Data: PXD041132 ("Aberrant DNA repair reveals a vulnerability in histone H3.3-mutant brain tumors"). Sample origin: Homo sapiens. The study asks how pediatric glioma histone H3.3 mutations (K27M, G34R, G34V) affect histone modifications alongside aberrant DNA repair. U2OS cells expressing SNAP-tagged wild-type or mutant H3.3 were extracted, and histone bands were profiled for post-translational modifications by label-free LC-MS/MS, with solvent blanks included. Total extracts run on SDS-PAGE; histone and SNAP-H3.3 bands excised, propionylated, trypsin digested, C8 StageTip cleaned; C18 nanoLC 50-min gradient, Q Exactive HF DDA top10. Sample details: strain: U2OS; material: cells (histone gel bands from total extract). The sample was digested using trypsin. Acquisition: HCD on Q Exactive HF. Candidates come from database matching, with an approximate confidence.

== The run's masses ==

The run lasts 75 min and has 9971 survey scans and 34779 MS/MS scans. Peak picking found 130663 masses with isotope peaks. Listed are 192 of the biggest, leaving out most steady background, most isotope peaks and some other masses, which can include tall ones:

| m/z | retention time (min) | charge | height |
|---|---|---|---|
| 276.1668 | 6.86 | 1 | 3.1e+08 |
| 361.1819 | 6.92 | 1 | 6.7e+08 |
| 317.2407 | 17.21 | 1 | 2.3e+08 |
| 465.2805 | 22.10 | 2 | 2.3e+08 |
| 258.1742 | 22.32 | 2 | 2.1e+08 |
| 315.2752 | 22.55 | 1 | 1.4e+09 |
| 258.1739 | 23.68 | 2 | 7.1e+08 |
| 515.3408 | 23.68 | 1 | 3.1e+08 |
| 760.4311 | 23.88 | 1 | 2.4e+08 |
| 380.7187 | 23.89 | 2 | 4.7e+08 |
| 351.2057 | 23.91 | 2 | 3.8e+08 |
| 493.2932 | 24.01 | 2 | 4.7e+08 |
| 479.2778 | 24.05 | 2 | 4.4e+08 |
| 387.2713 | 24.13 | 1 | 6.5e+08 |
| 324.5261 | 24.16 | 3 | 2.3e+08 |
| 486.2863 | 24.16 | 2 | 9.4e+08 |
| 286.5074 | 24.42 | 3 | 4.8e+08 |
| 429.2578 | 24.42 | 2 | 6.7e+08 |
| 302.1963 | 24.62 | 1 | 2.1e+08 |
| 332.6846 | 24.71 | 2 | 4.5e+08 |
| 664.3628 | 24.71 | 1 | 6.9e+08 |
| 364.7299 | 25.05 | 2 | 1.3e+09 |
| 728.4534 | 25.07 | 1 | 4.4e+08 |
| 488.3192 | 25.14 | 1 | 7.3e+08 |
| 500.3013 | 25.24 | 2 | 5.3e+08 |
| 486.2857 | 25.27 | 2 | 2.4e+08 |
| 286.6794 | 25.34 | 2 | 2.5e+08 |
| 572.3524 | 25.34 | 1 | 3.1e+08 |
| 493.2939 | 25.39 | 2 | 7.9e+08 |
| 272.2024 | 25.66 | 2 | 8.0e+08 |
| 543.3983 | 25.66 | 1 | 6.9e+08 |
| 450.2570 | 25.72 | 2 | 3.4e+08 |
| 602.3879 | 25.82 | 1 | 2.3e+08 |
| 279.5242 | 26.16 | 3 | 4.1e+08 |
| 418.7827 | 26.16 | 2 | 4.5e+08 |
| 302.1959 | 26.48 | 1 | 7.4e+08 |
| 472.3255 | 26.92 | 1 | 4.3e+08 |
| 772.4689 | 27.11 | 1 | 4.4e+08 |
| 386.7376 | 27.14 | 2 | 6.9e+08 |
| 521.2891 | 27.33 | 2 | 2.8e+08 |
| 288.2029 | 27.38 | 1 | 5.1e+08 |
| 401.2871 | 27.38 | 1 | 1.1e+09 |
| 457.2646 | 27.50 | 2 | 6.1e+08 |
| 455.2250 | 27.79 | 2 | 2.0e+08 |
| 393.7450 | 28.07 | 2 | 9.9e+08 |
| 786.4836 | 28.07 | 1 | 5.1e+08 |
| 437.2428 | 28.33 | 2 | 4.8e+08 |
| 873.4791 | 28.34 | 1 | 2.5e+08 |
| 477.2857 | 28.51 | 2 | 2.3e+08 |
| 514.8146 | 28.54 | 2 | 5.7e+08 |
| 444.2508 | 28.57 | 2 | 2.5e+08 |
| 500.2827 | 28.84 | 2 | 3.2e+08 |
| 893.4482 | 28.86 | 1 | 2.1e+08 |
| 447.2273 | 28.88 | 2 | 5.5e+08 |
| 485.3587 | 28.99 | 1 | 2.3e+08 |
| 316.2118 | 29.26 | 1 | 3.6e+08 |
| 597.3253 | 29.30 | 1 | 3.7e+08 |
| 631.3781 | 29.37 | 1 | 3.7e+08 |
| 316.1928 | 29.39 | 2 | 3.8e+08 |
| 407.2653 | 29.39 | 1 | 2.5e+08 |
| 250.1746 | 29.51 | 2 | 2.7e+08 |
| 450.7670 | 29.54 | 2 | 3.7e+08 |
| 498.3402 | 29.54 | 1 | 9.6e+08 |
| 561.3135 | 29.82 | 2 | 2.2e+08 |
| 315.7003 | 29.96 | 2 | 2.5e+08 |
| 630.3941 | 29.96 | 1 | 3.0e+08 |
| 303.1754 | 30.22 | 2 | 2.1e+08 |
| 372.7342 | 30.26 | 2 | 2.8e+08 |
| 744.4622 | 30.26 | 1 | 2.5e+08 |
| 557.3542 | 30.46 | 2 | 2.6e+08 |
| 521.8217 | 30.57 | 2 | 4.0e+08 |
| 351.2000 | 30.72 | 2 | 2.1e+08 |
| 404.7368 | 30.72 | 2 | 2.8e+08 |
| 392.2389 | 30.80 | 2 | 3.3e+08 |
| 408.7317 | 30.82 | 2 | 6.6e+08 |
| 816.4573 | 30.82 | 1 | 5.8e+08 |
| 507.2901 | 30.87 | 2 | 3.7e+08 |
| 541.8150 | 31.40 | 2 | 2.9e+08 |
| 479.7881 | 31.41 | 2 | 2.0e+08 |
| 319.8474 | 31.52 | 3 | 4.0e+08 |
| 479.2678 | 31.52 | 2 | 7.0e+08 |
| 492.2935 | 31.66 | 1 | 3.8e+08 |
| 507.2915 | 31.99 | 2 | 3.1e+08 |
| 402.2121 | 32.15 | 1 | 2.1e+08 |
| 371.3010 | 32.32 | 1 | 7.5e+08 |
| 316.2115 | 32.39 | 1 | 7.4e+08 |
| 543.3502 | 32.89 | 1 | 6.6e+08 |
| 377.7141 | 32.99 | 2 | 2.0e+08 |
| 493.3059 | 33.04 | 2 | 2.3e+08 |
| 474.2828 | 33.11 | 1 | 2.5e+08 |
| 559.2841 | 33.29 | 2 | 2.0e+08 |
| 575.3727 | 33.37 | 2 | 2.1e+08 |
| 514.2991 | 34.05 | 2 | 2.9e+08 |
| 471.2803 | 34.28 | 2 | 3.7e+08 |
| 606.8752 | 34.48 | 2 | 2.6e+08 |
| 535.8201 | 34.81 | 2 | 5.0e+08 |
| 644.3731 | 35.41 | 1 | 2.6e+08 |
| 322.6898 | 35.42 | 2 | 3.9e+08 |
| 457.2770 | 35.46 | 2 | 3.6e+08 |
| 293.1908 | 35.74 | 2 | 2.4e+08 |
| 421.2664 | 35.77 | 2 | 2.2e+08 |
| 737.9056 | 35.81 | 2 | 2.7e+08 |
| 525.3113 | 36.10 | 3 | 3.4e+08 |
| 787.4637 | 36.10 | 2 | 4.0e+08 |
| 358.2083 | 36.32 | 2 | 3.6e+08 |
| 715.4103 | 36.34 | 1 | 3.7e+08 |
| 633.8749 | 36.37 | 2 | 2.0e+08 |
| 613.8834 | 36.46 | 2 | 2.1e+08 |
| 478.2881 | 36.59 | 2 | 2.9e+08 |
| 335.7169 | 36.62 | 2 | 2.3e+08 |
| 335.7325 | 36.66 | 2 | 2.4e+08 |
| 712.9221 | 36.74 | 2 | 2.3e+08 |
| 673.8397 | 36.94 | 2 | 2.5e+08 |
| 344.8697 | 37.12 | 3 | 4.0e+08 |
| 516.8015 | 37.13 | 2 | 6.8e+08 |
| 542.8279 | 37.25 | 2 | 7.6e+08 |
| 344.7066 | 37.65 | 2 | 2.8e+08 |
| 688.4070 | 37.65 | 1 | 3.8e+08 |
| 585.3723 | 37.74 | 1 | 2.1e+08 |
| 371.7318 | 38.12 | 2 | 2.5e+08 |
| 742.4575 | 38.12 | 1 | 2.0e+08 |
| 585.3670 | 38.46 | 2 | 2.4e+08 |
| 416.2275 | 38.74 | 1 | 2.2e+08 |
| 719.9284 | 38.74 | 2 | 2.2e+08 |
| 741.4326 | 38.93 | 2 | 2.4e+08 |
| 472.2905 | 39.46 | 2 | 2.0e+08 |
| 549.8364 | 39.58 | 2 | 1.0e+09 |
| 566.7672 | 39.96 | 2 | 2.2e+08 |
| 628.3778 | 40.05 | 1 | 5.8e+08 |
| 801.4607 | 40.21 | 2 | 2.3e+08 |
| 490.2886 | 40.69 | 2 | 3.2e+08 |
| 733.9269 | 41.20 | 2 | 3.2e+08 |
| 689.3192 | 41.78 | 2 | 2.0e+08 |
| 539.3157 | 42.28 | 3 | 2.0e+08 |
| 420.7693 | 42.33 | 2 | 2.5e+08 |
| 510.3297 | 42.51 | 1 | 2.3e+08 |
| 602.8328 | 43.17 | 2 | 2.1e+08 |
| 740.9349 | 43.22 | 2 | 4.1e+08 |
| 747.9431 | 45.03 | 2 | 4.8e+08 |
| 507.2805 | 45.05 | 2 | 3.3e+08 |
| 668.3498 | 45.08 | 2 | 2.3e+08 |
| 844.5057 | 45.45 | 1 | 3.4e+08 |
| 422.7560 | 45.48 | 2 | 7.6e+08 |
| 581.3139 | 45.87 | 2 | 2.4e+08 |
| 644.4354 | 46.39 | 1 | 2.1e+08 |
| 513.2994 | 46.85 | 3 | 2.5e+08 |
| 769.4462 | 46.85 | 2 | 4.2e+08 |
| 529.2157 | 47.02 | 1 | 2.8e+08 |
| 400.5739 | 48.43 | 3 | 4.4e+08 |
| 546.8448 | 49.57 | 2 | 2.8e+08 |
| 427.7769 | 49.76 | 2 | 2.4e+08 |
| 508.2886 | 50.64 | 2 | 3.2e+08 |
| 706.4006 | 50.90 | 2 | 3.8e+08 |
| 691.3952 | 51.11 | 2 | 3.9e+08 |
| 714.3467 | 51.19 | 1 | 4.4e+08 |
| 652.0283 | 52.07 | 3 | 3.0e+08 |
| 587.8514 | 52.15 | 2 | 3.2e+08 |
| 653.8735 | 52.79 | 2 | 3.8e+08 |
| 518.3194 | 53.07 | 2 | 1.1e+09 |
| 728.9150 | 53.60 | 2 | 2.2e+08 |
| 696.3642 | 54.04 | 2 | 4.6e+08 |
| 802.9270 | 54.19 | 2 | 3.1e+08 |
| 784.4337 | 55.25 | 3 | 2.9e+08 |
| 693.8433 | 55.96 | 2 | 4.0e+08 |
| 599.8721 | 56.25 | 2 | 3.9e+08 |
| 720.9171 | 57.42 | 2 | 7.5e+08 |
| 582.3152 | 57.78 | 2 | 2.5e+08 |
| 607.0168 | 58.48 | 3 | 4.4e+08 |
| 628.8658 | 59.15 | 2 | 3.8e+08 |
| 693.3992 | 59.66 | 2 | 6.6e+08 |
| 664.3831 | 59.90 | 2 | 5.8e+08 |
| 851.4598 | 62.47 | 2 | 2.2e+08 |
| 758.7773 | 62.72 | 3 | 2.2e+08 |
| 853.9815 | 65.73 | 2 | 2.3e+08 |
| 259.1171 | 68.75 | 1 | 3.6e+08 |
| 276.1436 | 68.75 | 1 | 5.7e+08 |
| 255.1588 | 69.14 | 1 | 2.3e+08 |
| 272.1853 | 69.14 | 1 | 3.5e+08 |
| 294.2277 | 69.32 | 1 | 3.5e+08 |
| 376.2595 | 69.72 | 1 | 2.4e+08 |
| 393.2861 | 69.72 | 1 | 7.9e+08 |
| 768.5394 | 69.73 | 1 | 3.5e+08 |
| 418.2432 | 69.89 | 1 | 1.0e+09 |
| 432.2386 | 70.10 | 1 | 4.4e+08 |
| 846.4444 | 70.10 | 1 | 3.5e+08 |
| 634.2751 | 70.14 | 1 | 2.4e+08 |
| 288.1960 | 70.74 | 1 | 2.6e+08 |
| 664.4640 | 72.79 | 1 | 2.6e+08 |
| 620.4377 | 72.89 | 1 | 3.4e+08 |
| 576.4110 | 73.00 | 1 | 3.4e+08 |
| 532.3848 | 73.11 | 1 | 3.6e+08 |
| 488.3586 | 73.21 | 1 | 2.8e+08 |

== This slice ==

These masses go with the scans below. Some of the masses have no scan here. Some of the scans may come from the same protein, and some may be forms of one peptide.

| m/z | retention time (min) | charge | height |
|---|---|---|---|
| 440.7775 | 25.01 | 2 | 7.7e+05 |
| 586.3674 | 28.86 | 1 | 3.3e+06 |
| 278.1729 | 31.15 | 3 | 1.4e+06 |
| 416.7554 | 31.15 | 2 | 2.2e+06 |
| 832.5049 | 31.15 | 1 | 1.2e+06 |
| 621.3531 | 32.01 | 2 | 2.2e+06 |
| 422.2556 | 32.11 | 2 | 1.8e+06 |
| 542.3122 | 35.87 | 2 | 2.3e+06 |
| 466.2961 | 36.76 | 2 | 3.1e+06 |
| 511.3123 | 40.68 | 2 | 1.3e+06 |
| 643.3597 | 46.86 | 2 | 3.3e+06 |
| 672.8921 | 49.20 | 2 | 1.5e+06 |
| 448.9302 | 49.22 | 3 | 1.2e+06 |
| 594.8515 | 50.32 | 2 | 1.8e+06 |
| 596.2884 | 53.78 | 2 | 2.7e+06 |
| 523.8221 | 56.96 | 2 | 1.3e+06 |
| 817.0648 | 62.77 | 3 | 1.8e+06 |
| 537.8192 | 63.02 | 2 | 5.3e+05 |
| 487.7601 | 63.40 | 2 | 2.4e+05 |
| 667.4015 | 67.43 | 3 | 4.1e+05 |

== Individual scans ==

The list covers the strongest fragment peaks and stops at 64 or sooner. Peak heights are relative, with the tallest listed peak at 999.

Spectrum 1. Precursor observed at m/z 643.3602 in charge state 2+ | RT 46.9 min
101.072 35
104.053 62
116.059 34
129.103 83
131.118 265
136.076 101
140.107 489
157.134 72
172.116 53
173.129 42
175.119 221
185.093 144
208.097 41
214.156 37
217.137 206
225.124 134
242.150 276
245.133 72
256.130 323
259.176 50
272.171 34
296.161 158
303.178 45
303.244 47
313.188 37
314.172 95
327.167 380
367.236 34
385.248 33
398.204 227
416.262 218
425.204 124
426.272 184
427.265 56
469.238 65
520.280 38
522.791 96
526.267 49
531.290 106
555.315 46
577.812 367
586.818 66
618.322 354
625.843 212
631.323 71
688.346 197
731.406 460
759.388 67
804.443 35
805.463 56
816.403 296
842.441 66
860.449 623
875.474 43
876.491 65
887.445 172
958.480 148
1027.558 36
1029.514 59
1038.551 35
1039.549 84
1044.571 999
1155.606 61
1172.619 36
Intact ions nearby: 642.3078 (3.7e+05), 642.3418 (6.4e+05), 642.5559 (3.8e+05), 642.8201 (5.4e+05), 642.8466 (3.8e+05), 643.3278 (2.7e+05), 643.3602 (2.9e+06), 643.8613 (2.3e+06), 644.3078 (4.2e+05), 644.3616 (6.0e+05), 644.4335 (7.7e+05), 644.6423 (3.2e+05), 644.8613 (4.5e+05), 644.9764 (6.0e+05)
Ranking:
1) IQK(prop)ELSDLQR (prob. 0.90)
Explained peaks:
- imm Q, 101.07
- y1, 175.12
- a2, 214.16
- b2-NH3, 225.12
- b2, 242.15
- internal-K(prop)E-H2O, 296.16
- y2, 303.18
- internal-QK(prop), 313.19
- internal-K(prop)E, 314.17
- y3, 416.26
- b3, 426.27
- y8++, 522.79
- y4, 531.29
- b4, 555.32
- y9-H2O++, 577.81
- y9++, 586.82
- y5, 618.32
- y6, 731.41
- y7-H2O, 842.44
- y7, 860.45
- y8, 1044.57
- y9-NH3, 1155.61
- y9, 1172.62

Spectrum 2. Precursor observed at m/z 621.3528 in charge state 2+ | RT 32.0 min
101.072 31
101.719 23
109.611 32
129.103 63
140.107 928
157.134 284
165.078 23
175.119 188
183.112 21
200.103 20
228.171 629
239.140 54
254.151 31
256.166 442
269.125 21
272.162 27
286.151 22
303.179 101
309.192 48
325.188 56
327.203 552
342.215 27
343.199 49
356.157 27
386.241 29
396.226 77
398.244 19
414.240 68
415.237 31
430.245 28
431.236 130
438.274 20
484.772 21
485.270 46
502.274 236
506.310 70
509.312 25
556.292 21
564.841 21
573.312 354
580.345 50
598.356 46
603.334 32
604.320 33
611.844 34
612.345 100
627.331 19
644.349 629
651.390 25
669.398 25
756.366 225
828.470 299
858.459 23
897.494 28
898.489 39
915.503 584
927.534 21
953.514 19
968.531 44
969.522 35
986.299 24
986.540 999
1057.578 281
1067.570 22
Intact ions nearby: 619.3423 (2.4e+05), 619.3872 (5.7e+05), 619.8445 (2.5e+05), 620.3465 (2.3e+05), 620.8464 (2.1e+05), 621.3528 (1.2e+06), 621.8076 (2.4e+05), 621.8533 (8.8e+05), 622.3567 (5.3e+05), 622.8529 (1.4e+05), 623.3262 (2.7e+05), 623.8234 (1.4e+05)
Ranking:
1) K(prop)AASK(prop)AAAQQR (prob. 0.90)
Explained peaks:
- imm Q, 101.07
- a1, 157.13
- y1, 175.12
- internal-AQ, 200.10
- a2, 228.17
- b2-NH3, 239.14
- internal-SK(prop)-H2O, 254.15
- b2, 256.17
- internal-SK(prop), 272.16
- y2-NH3, 286.15
- y2, 303.18
- b3-H2O, 309.19
- internal-ASK(prop)-H2O, 325.19
- b3, 327.20
- internal-ASK(prop), 343.20
- a4, 386.24
- b4-H2O, 396.23
- internal-K(prop)AAA, 398.24
- b4, 414.24
- y3, 431.24
- y9-H2O++, 484.77
- y4, 502.27
- y5, 573.31
- b5-H2O, 580.35
- b5, 598.36
- parent-H2O++, 612.35
- y6, 644.35
- b6-H2O, 651.39
- b6, 669.40
- y7, 828.47
- y8-H2O, 897.49
- y8, 915.50
- y9-H2O, 968.53
- y9-NH3, 969.52
- y9, 986.54
- y10, 1057.58

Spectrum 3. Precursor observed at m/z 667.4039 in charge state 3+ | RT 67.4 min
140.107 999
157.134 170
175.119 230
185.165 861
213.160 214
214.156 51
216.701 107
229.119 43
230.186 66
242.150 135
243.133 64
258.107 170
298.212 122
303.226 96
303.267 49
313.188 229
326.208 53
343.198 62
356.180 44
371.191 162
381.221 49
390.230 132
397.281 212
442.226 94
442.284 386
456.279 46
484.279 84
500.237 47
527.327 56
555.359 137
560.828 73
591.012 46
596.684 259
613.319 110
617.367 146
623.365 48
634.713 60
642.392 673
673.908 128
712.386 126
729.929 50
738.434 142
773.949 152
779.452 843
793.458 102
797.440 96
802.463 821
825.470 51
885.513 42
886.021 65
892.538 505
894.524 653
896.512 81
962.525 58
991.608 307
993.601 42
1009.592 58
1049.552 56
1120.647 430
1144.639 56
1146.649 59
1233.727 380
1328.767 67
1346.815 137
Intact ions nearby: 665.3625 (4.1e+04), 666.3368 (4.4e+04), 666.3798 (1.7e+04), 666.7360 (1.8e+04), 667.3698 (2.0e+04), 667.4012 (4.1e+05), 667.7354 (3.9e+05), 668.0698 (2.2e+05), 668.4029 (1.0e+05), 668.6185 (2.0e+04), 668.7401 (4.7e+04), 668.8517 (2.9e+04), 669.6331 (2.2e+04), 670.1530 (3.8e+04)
Ranking:
1) VIK(prop)GAEILEVLHSLPAVR (prob. 0.90)
Explained peaks:
- y1, 175.12
- a2, 185.17
- b2, 213.16
- internal-K(prop)G-CO, 214.16
- internal-EV, 229.12
- internal-K(prop)G, 242.15
- internal-EI, 243.13
- internal-GAE, 258.11
- internal-IK(prop), 298.21
- y6-NH3++, 313.19
- internal-GAEI, 371.19
- y7-H2O++, 381.22
- y7++, 390.23
- b3, 397.28
- internal-K(prop)GAE, 442.23
- y4, 442.28
- y5, 555.36
- y10++, 560.83
- y16+++, 596.68
- y11++, 617.37
- y6, 642.39
- y12++, 673.91
- y13-NH3++, 729.93
- y13++, 738.43
- y14++, 773.95
- y7, 779.45
- y15-H2O++, 793.46
- y15++, 802.46
- y16-H2O++, 885.51
- y16-NH3++, 886.02
- y8, 892.54
- y16++, 894.52
- y9, 991.61
- b9, 1009.59
- y10, 1120.65
- y11, 1233.73
- y12, 1346.82

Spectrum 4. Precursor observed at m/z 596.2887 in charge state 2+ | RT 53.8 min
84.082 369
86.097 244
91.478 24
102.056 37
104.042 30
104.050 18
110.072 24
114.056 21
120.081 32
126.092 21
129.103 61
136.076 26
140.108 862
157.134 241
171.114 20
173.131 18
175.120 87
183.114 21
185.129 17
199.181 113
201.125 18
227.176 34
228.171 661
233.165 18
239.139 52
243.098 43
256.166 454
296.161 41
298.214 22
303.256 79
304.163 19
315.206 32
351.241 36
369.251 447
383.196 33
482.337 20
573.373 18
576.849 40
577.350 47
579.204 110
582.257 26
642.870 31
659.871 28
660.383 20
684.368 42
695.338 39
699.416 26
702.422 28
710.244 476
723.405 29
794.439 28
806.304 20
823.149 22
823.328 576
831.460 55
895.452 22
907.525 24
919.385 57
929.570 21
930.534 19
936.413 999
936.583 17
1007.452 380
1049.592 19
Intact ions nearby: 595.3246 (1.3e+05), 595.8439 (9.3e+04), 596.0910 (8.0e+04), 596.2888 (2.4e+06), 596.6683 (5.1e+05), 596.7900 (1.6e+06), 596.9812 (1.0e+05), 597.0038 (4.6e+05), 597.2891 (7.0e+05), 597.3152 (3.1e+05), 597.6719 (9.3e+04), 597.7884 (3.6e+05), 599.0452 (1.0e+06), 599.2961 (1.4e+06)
Ranking:
1) K(prop)AIEM(ox)EENR (prob. 0.90)
Explained peaks:
- imm L/I, 86.10
- imm E, 102.06
- a1, 157.13
- y1, 175.12
- internal-AI, 185.13
- a2, 228.17
- b2-NH3, 239.14
- b2, 256.17
- b3-H2O, 351.24
- b3, 369.25
- y6-NH3, 806.30
- y6, 823.33
- y7-NH3, 919.39
- y7, 936.41
- y8, 1007.45

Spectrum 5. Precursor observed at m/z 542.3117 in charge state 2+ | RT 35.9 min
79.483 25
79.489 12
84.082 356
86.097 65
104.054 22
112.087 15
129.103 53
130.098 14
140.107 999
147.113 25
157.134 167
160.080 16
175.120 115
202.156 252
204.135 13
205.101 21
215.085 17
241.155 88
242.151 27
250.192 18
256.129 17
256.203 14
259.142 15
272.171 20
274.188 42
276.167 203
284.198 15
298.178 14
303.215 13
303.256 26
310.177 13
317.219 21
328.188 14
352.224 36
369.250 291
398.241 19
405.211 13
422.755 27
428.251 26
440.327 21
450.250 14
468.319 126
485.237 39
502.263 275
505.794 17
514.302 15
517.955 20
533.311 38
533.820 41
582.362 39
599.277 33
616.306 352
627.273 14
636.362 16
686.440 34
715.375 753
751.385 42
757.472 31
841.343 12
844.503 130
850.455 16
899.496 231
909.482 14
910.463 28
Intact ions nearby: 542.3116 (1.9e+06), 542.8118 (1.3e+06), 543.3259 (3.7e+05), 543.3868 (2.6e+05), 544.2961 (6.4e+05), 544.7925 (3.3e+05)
Ranking:
1) K(prop)K(prop)VNPETR (prob. 0.85)
Explained peaks:
- imm R-NH3, 112.09
- a1, 157.13
- y1, 175.12
- internal-K(prop)V-CO, 256.20
- y2-NH3, 259.14
- y2, 276.17
- internal-K(prop)V, 284.20
- b2-NH3, 352.22
- b2, 369.25
- internal-K(prop)VN, 398.24
- y3, 405.21
- a3, 440.33
- y7++, 450.25
- b3, 468.32
- y4-NH3, 485.24
- y4, 502.26
- parent-H2O++, 533.31
- b4, 582.36
- y5-NH3, 599.28
- y5, 616.31
- y6, 715.38
- y7, 899.50

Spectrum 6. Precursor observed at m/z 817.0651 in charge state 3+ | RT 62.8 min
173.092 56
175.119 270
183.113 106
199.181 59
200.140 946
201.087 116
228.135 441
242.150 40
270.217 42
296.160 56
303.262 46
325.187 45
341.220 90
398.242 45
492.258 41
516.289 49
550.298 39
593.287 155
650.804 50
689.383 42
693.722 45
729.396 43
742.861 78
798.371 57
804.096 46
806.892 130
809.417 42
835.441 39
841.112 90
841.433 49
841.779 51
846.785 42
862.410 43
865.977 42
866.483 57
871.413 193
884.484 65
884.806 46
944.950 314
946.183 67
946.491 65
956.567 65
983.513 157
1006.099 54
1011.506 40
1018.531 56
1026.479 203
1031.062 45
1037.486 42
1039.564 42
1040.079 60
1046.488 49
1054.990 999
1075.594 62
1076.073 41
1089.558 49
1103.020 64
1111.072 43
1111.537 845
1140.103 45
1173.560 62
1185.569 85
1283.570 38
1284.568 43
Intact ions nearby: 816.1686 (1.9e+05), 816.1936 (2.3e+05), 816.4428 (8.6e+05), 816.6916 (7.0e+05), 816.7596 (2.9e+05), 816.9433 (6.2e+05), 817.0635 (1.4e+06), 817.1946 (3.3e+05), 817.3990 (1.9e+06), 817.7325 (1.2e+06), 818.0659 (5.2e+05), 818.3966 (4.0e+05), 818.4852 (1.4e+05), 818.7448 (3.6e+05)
Ranking:
1) NIIGYFEQK(prop)DSDNYRVFER (prob. 0.90)
Explained peaks:
- y1, 175.12
- a2, 200.14
- b2, 228.14
- b3, 341.22
- b4, 398.24
- y7++, 492.26
- y4, 550.30
- y9++, 593.29
- y10++, 650.80
- y5-NH3, 689.38
- y11++, 742.86
- y12-NH3++, 798.37
- y12++, 806.89
- y13-H2O++, 862.41
- y13++, 871.41
- y14++, 944.95
- y7, 983.51
- y15++, 1026.48
- y16-NH3++, 1046.49
- y16++, 1054.99
- y17-NH3++, 1103.02
- y17++, 1111.54
- y9, 1185.57
- y10-NH3, 1283.57
- y10-NH3 isotope, 1284.57

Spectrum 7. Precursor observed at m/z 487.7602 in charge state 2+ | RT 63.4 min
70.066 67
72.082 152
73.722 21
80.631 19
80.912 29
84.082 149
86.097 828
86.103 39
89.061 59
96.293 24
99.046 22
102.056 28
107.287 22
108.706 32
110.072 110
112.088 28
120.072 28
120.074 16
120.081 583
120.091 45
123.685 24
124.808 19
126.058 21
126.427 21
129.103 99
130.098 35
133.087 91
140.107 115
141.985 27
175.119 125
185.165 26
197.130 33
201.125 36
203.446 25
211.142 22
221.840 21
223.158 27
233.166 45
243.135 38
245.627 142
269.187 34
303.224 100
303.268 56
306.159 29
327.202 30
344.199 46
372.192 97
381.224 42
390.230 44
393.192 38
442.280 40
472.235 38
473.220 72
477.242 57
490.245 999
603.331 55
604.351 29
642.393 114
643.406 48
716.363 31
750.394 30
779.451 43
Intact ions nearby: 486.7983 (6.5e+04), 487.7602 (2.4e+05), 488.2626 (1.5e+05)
Ranking:
1) (pyro)-QLFLPSMR (prob. 0.99)
Explained peaks:
- imm P, 70.07
- imm L/I, 86.10
- imm R-NH3, 112.09
- imm F, 120.08
- y1, 175.12
- a2, 197.13
- internal-LP, 211.14
- y4++, 245.63
- y2, 306.16
- a3, 344.20
- b3, 372.19
- y3, 393.19
- y4-H2O, 472.24
- y4-NH3, 473.22
- y4, 490.25
- y5, 603.33
- y6, 750.39

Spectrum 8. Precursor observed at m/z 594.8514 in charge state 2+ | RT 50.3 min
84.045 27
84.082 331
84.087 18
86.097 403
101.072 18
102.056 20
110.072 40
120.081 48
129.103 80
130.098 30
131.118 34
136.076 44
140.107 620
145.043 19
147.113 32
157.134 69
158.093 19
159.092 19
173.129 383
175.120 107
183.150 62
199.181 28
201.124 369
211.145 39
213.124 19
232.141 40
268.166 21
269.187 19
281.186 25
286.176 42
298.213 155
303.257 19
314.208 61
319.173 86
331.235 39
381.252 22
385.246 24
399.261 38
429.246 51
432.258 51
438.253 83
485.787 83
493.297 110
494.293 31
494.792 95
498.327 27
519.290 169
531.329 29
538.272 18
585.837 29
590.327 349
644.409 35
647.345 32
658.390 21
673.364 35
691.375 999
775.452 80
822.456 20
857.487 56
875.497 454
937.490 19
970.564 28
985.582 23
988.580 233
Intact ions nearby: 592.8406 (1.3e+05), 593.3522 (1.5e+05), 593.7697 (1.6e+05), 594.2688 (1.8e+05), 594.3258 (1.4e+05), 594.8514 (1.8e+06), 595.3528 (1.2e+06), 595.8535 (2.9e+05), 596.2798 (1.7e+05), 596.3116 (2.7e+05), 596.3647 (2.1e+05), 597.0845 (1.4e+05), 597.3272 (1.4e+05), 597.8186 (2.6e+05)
Ranking:
1) SLLK(prop)TASLSGR (prob. 0.90)
Explained peaks:
- imm L/I, 86.10
- y1-NH3, 158.09
- a2, 173.13
- y1, 175.12
- b2, 201.12
- y2, 232.14
- internal-K(prop)T-H2O, 268.17
- internal-K(prop)T, 286.18
- internal-LK(prop), 298.21
- b3, 314.21
- y3, 319.17
- internal-LK(prop)T-H2O, 381.25
- internal-LK(prop)T, 399.26
- y8-H2O++, 429.25
- y4, 432.26
- y8++, 438.25
- y9-H2O++, 485.79
- y9++, 494.79
- b4, 498.33
- y5, 519.29
- y6, 590.33
- y7-H2O, 673.36
- y7, 691.38
- y8-H2O, 857.49
- y8, 875.50
- y9-H2O, 970.56
- y9, 988.58

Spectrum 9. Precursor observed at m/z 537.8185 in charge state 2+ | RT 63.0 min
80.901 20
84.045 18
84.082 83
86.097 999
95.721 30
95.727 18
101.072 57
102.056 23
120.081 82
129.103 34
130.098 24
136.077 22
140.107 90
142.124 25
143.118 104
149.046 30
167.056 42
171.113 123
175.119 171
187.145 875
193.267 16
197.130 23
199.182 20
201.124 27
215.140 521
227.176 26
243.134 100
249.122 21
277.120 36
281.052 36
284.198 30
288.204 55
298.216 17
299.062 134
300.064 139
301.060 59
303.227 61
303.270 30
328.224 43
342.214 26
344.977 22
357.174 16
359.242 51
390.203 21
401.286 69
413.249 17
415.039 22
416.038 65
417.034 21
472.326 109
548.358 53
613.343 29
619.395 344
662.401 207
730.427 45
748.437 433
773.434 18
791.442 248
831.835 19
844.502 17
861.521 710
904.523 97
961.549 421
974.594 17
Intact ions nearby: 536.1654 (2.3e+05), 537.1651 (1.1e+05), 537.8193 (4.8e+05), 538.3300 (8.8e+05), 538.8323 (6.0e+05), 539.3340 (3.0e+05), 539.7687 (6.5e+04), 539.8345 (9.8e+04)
Ranking:
1) IGLENFLLR (prob. 0.99)
Explained peaks:
- imm E-H2O, 84.05
- imm L/I, 86.10
- imm E, 102.06
- imm F, 120.08
- a2, 143.12
- b2, 171.11
- y1, 175.12
- b3, 284.20
- y2, 288.20
- y3, 401.29
- y4, 548.36
- y5, 662.40
- y6-H2O, 773.43
- y6, 791.44
- y7, 904.52
- y8, 961.55

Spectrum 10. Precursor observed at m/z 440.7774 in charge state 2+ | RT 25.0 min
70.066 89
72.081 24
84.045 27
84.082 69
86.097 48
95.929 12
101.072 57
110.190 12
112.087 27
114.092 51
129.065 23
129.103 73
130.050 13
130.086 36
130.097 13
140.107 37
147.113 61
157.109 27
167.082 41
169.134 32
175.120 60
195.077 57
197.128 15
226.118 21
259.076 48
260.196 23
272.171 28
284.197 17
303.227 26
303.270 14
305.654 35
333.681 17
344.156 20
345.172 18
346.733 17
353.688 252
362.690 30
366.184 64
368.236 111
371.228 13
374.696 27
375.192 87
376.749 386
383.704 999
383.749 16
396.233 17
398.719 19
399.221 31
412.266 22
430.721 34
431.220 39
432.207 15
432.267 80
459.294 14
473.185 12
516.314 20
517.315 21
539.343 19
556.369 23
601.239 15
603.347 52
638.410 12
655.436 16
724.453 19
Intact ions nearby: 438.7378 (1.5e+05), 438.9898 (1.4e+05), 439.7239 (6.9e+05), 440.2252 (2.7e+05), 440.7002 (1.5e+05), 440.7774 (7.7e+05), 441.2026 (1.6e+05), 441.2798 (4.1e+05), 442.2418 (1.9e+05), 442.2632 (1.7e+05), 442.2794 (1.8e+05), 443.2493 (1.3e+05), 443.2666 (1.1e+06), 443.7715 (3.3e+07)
Ranking:
1) GAPVKRPR (prob. 0.99)
Explained peaks:
- imm P, 70.07
- imm V, 72.08
- imm K-NH3, 84.08
- a2, 101.07
- imm R-NH3, 112.09
- b2, 129.07
- y1-H2O, 157.11
- y1, 175.12
- b3, 226.12
- y2, 272.17
- y6-NH3++, 368.24
- y6++, 376.75
- y7++, 412.27
- parent-NH3++, 432.27
- y4-NH3, 539.34
- y4, 556.37
- y5-NH3, 638.41
- y5, 655.44

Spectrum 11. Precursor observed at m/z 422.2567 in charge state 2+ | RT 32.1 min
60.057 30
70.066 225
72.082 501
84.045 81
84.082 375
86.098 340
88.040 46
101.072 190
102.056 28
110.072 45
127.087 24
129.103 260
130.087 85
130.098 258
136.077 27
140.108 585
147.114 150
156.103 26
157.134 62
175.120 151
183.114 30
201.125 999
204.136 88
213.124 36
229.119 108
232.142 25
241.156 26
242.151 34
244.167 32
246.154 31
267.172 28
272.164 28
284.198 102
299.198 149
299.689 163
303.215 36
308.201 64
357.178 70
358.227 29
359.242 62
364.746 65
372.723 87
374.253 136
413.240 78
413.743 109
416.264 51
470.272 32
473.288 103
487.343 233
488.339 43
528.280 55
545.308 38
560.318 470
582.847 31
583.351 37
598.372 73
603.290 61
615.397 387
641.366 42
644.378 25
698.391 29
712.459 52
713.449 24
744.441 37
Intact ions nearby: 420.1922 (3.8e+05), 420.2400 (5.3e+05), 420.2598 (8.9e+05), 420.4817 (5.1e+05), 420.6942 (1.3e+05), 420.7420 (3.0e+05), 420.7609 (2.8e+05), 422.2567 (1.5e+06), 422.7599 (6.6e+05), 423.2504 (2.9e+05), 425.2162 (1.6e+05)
Ranking:
1) VK(prop)SGAIGR (prob. 0.90)
Explained peaks:
- imm V, 72.08
- imm L/I, 86.10
- y1, 175.12
- y2, 232.14
- internal-GAI, 242.15
- b2-NH3, 267.17
- b2, 284.20
- y7++, 372.72
- parent-NH3++, 413.74
- y4, 416.26
- y5, 473.29
- y6, 560.32
- y7, 744.44

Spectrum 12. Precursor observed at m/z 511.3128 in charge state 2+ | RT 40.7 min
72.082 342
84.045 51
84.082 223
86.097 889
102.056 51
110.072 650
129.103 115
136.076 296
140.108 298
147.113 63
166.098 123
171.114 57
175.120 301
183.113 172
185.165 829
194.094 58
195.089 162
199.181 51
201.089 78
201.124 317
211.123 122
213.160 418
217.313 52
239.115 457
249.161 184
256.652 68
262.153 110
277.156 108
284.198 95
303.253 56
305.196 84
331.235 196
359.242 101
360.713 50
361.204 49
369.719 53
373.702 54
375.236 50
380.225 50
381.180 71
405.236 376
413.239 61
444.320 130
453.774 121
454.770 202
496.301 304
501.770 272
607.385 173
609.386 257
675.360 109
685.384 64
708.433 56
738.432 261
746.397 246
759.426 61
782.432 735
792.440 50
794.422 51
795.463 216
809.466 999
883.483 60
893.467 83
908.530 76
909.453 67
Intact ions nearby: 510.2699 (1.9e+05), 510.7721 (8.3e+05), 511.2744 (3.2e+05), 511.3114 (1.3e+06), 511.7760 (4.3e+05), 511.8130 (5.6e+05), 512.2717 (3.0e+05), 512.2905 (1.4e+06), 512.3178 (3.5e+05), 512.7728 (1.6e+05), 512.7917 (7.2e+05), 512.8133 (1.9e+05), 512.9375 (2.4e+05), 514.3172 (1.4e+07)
Ranking:
1) LVAELHK(prop)R (prob. 0.90)
Explained peaks:
- imm V, 72.08
- imm E-H2O, 84.05
- imm L/I, 86.10
- imm E, 102.06
- imm H, 110.07
- internal-VA, 171.11
- y1, 175.12
- a2, 185.17
- internal-AE, 201.09
- b2, 213.16
- b3, 284.20
- y4++, 305.20
- y2, 359.24
- y5-H2O++, 360.71
- y5-NH3++, 361.20
- y5++, 369.72
- y6++, 405.24
- b4, 413.24
- y7++, 454.77
- y3, 496.30
- y4, 609.39
- y5, 738.43
- y6-NH3, 792.44
- y6, 809.47
- y7, 908.53

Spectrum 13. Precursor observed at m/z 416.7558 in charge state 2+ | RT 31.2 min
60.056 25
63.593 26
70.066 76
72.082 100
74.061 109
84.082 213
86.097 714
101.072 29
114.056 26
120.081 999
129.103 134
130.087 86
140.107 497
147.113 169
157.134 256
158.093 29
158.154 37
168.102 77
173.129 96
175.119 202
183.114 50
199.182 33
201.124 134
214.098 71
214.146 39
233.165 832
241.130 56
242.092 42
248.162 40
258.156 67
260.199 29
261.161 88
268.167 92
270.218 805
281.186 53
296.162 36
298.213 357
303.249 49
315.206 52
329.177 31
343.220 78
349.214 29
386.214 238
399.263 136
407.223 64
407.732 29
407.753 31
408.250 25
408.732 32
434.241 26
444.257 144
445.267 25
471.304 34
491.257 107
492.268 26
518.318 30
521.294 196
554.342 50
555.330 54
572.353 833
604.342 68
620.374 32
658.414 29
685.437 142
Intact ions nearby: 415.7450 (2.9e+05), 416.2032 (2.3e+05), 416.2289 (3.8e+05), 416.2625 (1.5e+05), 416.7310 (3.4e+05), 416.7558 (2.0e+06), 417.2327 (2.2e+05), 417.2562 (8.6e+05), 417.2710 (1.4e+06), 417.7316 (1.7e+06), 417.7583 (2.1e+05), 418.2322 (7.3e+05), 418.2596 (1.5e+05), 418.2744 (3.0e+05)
Ranking:
1) FITRPAK (prob. 0.98)
Explained peaks:
- imm P, 70.07
- imm T, 74.06
- imm K-NH3, 84.08
- imm L/I, 86.10
- imm F, 120.08
- y1-H2O, 129.10
- y1-NH3, 130.09
- y1, 147.11
- y2-NH3, 201.12
- a2, 233.17
- internal-TR, 258.16
- b2, 261.16
- y3, 315.21
- y6++, 343.22
- parent-H2O++, 407.75
- y4, 471.30
- y5-H2O, 554.34
- y5-NH3, 555.33
- y5, 572.35
- y6, 685.44

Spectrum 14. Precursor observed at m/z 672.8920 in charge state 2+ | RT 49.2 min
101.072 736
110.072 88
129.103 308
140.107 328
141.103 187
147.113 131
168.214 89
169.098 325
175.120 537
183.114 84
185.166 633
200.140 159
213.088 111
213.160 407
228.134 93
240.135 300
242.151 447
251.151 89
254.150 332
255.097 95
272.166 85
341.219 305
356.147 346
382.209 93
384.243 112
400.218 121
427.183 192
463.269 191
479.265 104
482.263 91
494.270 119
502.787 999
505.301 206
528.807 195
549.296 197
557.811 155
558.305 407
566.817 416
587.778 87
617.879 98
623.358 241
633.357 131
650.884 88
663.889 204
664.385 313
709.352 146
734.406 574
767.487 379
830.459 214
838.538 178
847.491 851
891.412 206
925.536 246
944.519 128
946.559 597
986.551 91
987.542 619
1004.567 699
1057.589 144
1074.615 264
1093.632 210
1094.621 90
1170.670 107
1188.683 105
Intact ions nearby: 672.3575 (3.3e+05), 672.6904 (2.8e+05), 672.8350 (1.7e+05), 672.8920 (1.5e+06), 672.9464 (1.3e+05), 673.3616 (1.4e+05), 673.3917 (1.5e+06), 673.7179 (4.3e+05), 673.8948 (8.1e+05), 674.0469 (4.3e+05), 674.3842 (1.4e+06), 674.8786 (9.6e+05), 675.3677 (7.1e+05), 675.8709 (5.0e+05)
Ranking:
1) VLQPGTALFSRR (prob. 0.90)
Explained peaks:
- imm Q, 101.07
- y1, 175.12
- a2, 185.17
- b2, 213.16
- b3, 341.22
- y9-NH3++, 494.27
- y9++, 502.79
- y10-H2O++, 557.81
- y10-NH3++, 558.31
- y10++, 566.82
- y11++, 623.36
- parent-H2O++, 663.89
- parent-NH3++, 664.39
- y9-H2O, 986.55
- y9-NH3, 987.54
- y9, 1004.57
- b11, 1170.67

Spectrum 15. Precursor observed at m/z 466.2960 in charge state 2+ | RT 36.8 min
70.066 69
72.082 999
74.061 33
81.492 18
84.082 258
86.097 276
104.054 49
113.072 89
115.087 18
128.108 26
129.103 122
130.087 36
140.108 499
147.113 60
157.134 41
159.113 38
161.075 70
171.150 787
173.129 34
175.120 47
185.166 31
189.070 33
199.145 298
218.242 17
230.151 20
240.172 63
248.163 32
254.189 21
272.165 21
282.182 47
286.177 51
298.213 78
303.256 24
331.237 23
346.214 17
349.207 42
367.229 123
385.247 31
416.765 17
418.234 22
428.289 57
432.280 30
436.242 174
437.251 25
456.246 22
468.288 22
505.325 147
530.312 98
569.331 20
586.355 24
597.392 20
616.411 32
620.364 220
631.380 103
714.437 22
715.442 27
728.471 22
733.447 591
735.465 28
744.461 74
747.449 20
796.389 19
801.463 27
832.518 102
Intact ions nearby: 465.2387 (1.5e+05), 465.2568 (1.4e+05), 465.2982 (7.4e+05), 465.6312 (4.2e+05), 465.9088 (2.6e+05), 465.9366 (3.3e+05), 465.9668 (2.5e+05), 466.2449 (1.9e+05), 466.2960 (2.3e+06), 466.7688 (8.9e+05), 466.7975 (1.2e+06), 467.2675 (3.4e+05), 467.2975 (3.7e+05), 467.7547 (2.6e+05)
Ranking:
1) VVLK(prop)STTK (prob. 0.90)
Explained peaks:
- imm V, 72.08
- imm T, 74.06
- imm K-NH3, 84.08
- imm L/I, 86.10
- y1-H2O, 129.10
- y1-NH3, 130.09
- y1, 147.11
- a2, 171.15
- b2, 199.15
- y2-H2O, 230.15
- y2, 248.16
- internal-LK(prop), 298.21
- y3, 349.21
- y6++, 367.23
- internal-LK(prop)S, 385.25
- y7++, 416.77
- y4-H2O, 418.23
- y4, 436.24
- y5, 620.36
- y6-H2O, 715.44
- y6, 733.45
- y7, 832.52

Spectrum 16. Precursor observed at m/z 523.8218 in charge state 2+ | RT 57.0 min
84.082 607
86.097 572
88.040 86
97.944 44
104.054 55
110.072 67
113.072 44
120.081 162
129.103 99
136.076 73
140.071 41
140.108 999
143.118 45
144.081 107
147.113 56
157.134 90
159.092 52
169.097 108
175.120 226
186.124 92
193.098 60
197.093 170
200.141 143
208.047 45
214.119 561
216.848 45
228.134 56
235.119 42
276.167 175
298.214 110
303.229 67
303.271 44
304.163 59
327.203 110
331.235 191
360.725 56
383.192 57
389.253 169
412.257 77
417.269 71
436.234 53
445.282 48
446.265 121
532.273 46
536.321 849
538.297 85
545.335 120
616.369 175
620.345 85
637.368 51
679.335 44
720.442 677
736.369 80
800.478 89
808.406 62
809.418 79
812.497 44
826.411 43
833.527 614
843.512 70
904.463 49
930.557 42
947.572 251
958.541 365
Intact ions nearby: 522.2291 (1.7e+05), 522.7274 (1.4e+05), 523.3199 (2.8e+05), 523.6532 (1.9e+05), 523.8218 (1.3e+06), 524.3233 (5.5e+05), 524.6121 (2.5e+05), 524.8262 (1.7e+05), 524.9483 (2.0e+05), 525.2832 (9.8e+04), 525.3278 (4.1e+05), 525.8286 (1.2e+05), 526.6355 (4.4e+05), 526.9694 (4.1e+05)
Ranking:
1) VNLK(prop)FLTR (prob. 0.90)
Explained peaks:
- imm L/I, 86.10
- imm F, 120.08
- y1, 175.12
- a2, 186.12
- b2-NH3, 197.09
- internal-NL-CO, 200.14
- b2, 214.12
- internal-NL, 228.13
- y2, 276.17
- internal-LK(prop), 298.21
- b3, 327.20
- y5++, 360.73
- y3, 389.25
- internal-NLK(prop), 412.26
- y6++, 417.27
- internal-LK(prop)F, 445.28
- y4, 536.32
- y5, 720.44
- y6, 833.53
- y7, 947.57

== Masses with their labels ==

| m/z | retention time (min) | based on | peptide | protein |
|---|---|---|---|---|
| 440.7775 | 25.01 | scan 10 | GAPVKRPR | RPS19BP1 |
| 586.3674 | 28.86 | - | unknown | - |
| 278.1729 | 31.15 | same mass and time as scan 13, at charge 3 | FITRPAK | WDR18 |
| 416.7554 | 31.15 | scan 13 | FITRPAK | WDR18 |
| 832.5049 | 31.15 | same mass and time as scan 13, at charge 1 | FITRPAK | WDR18 |
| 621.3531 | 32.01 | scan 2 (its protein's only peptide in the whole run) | K(prop)AASK(prop)AAAQQR | RAD51AP1 (rests on one peptide) |
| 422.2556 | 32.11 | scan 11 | VK(prop)SGAIGR | DIMT1 |
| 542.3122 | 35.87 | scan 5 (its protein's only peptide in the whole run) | K(prop)K(prop)VNPETR | SURF1 (rests on one peptide) |
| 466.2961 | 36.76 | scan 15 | VVLK(prop)STTK | CHTOP |
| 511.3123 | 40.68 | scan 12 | LVAELHK(prop)R | DIMT1 |
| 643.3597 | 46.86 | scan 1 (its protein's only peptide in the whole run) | IQK(prop)ELSDLQR | UBE2D1 (rests on one peptide) |
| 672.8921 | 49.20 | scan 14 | VLQPGTALFSRR | RABIF |
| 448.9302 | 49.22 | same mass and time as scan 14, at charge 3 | VLQPGTALFSRR | RABIF |
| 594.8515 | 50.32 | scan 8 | SLLK(prop)TASLSGR | ECHDC1 |
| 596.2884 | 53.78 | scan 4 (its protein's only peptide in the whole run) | K(prop)AIEM(ox)EENR | HAUS6 (rests on one peptide) |
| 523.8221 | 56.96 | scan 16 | VNLK(prop)FLTR | RPS19BP1 |
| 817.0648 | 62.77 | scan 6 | NIIGYFEQK(prop)DSDNYRVFER | ERP44 |
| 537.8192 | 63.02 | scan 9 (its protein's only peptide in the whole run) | IGLENFLLR | SNX4 (rests on one peptide) |
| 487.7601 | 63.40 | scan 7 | (pyro)-QLFLPSMR | RABIF |
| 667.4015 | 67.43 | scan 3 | VIK(prop)GAEILEVLHSLPAVR | PSMD6 |

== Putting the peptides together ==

- Scans 7 and 14: 2 peptides of Guanine nucleotide exchange factor MSS4 (RABIF, P47224). These scans cover residues 30-49 of its 123 residues.
- Scans 10 and 16: 2 peptides of Active regulator of SIRT1 (RPS19BP1, Q86WX3). These scans cover residues 30-37 and 74-81 of its 136 residues.
- Scans 11 and 12: 2 peptides of Dimethyladenosine transferase (DIMT1, Q9UNQ2). These scans cover residues 4-11 and 90-97 of its 313 residues.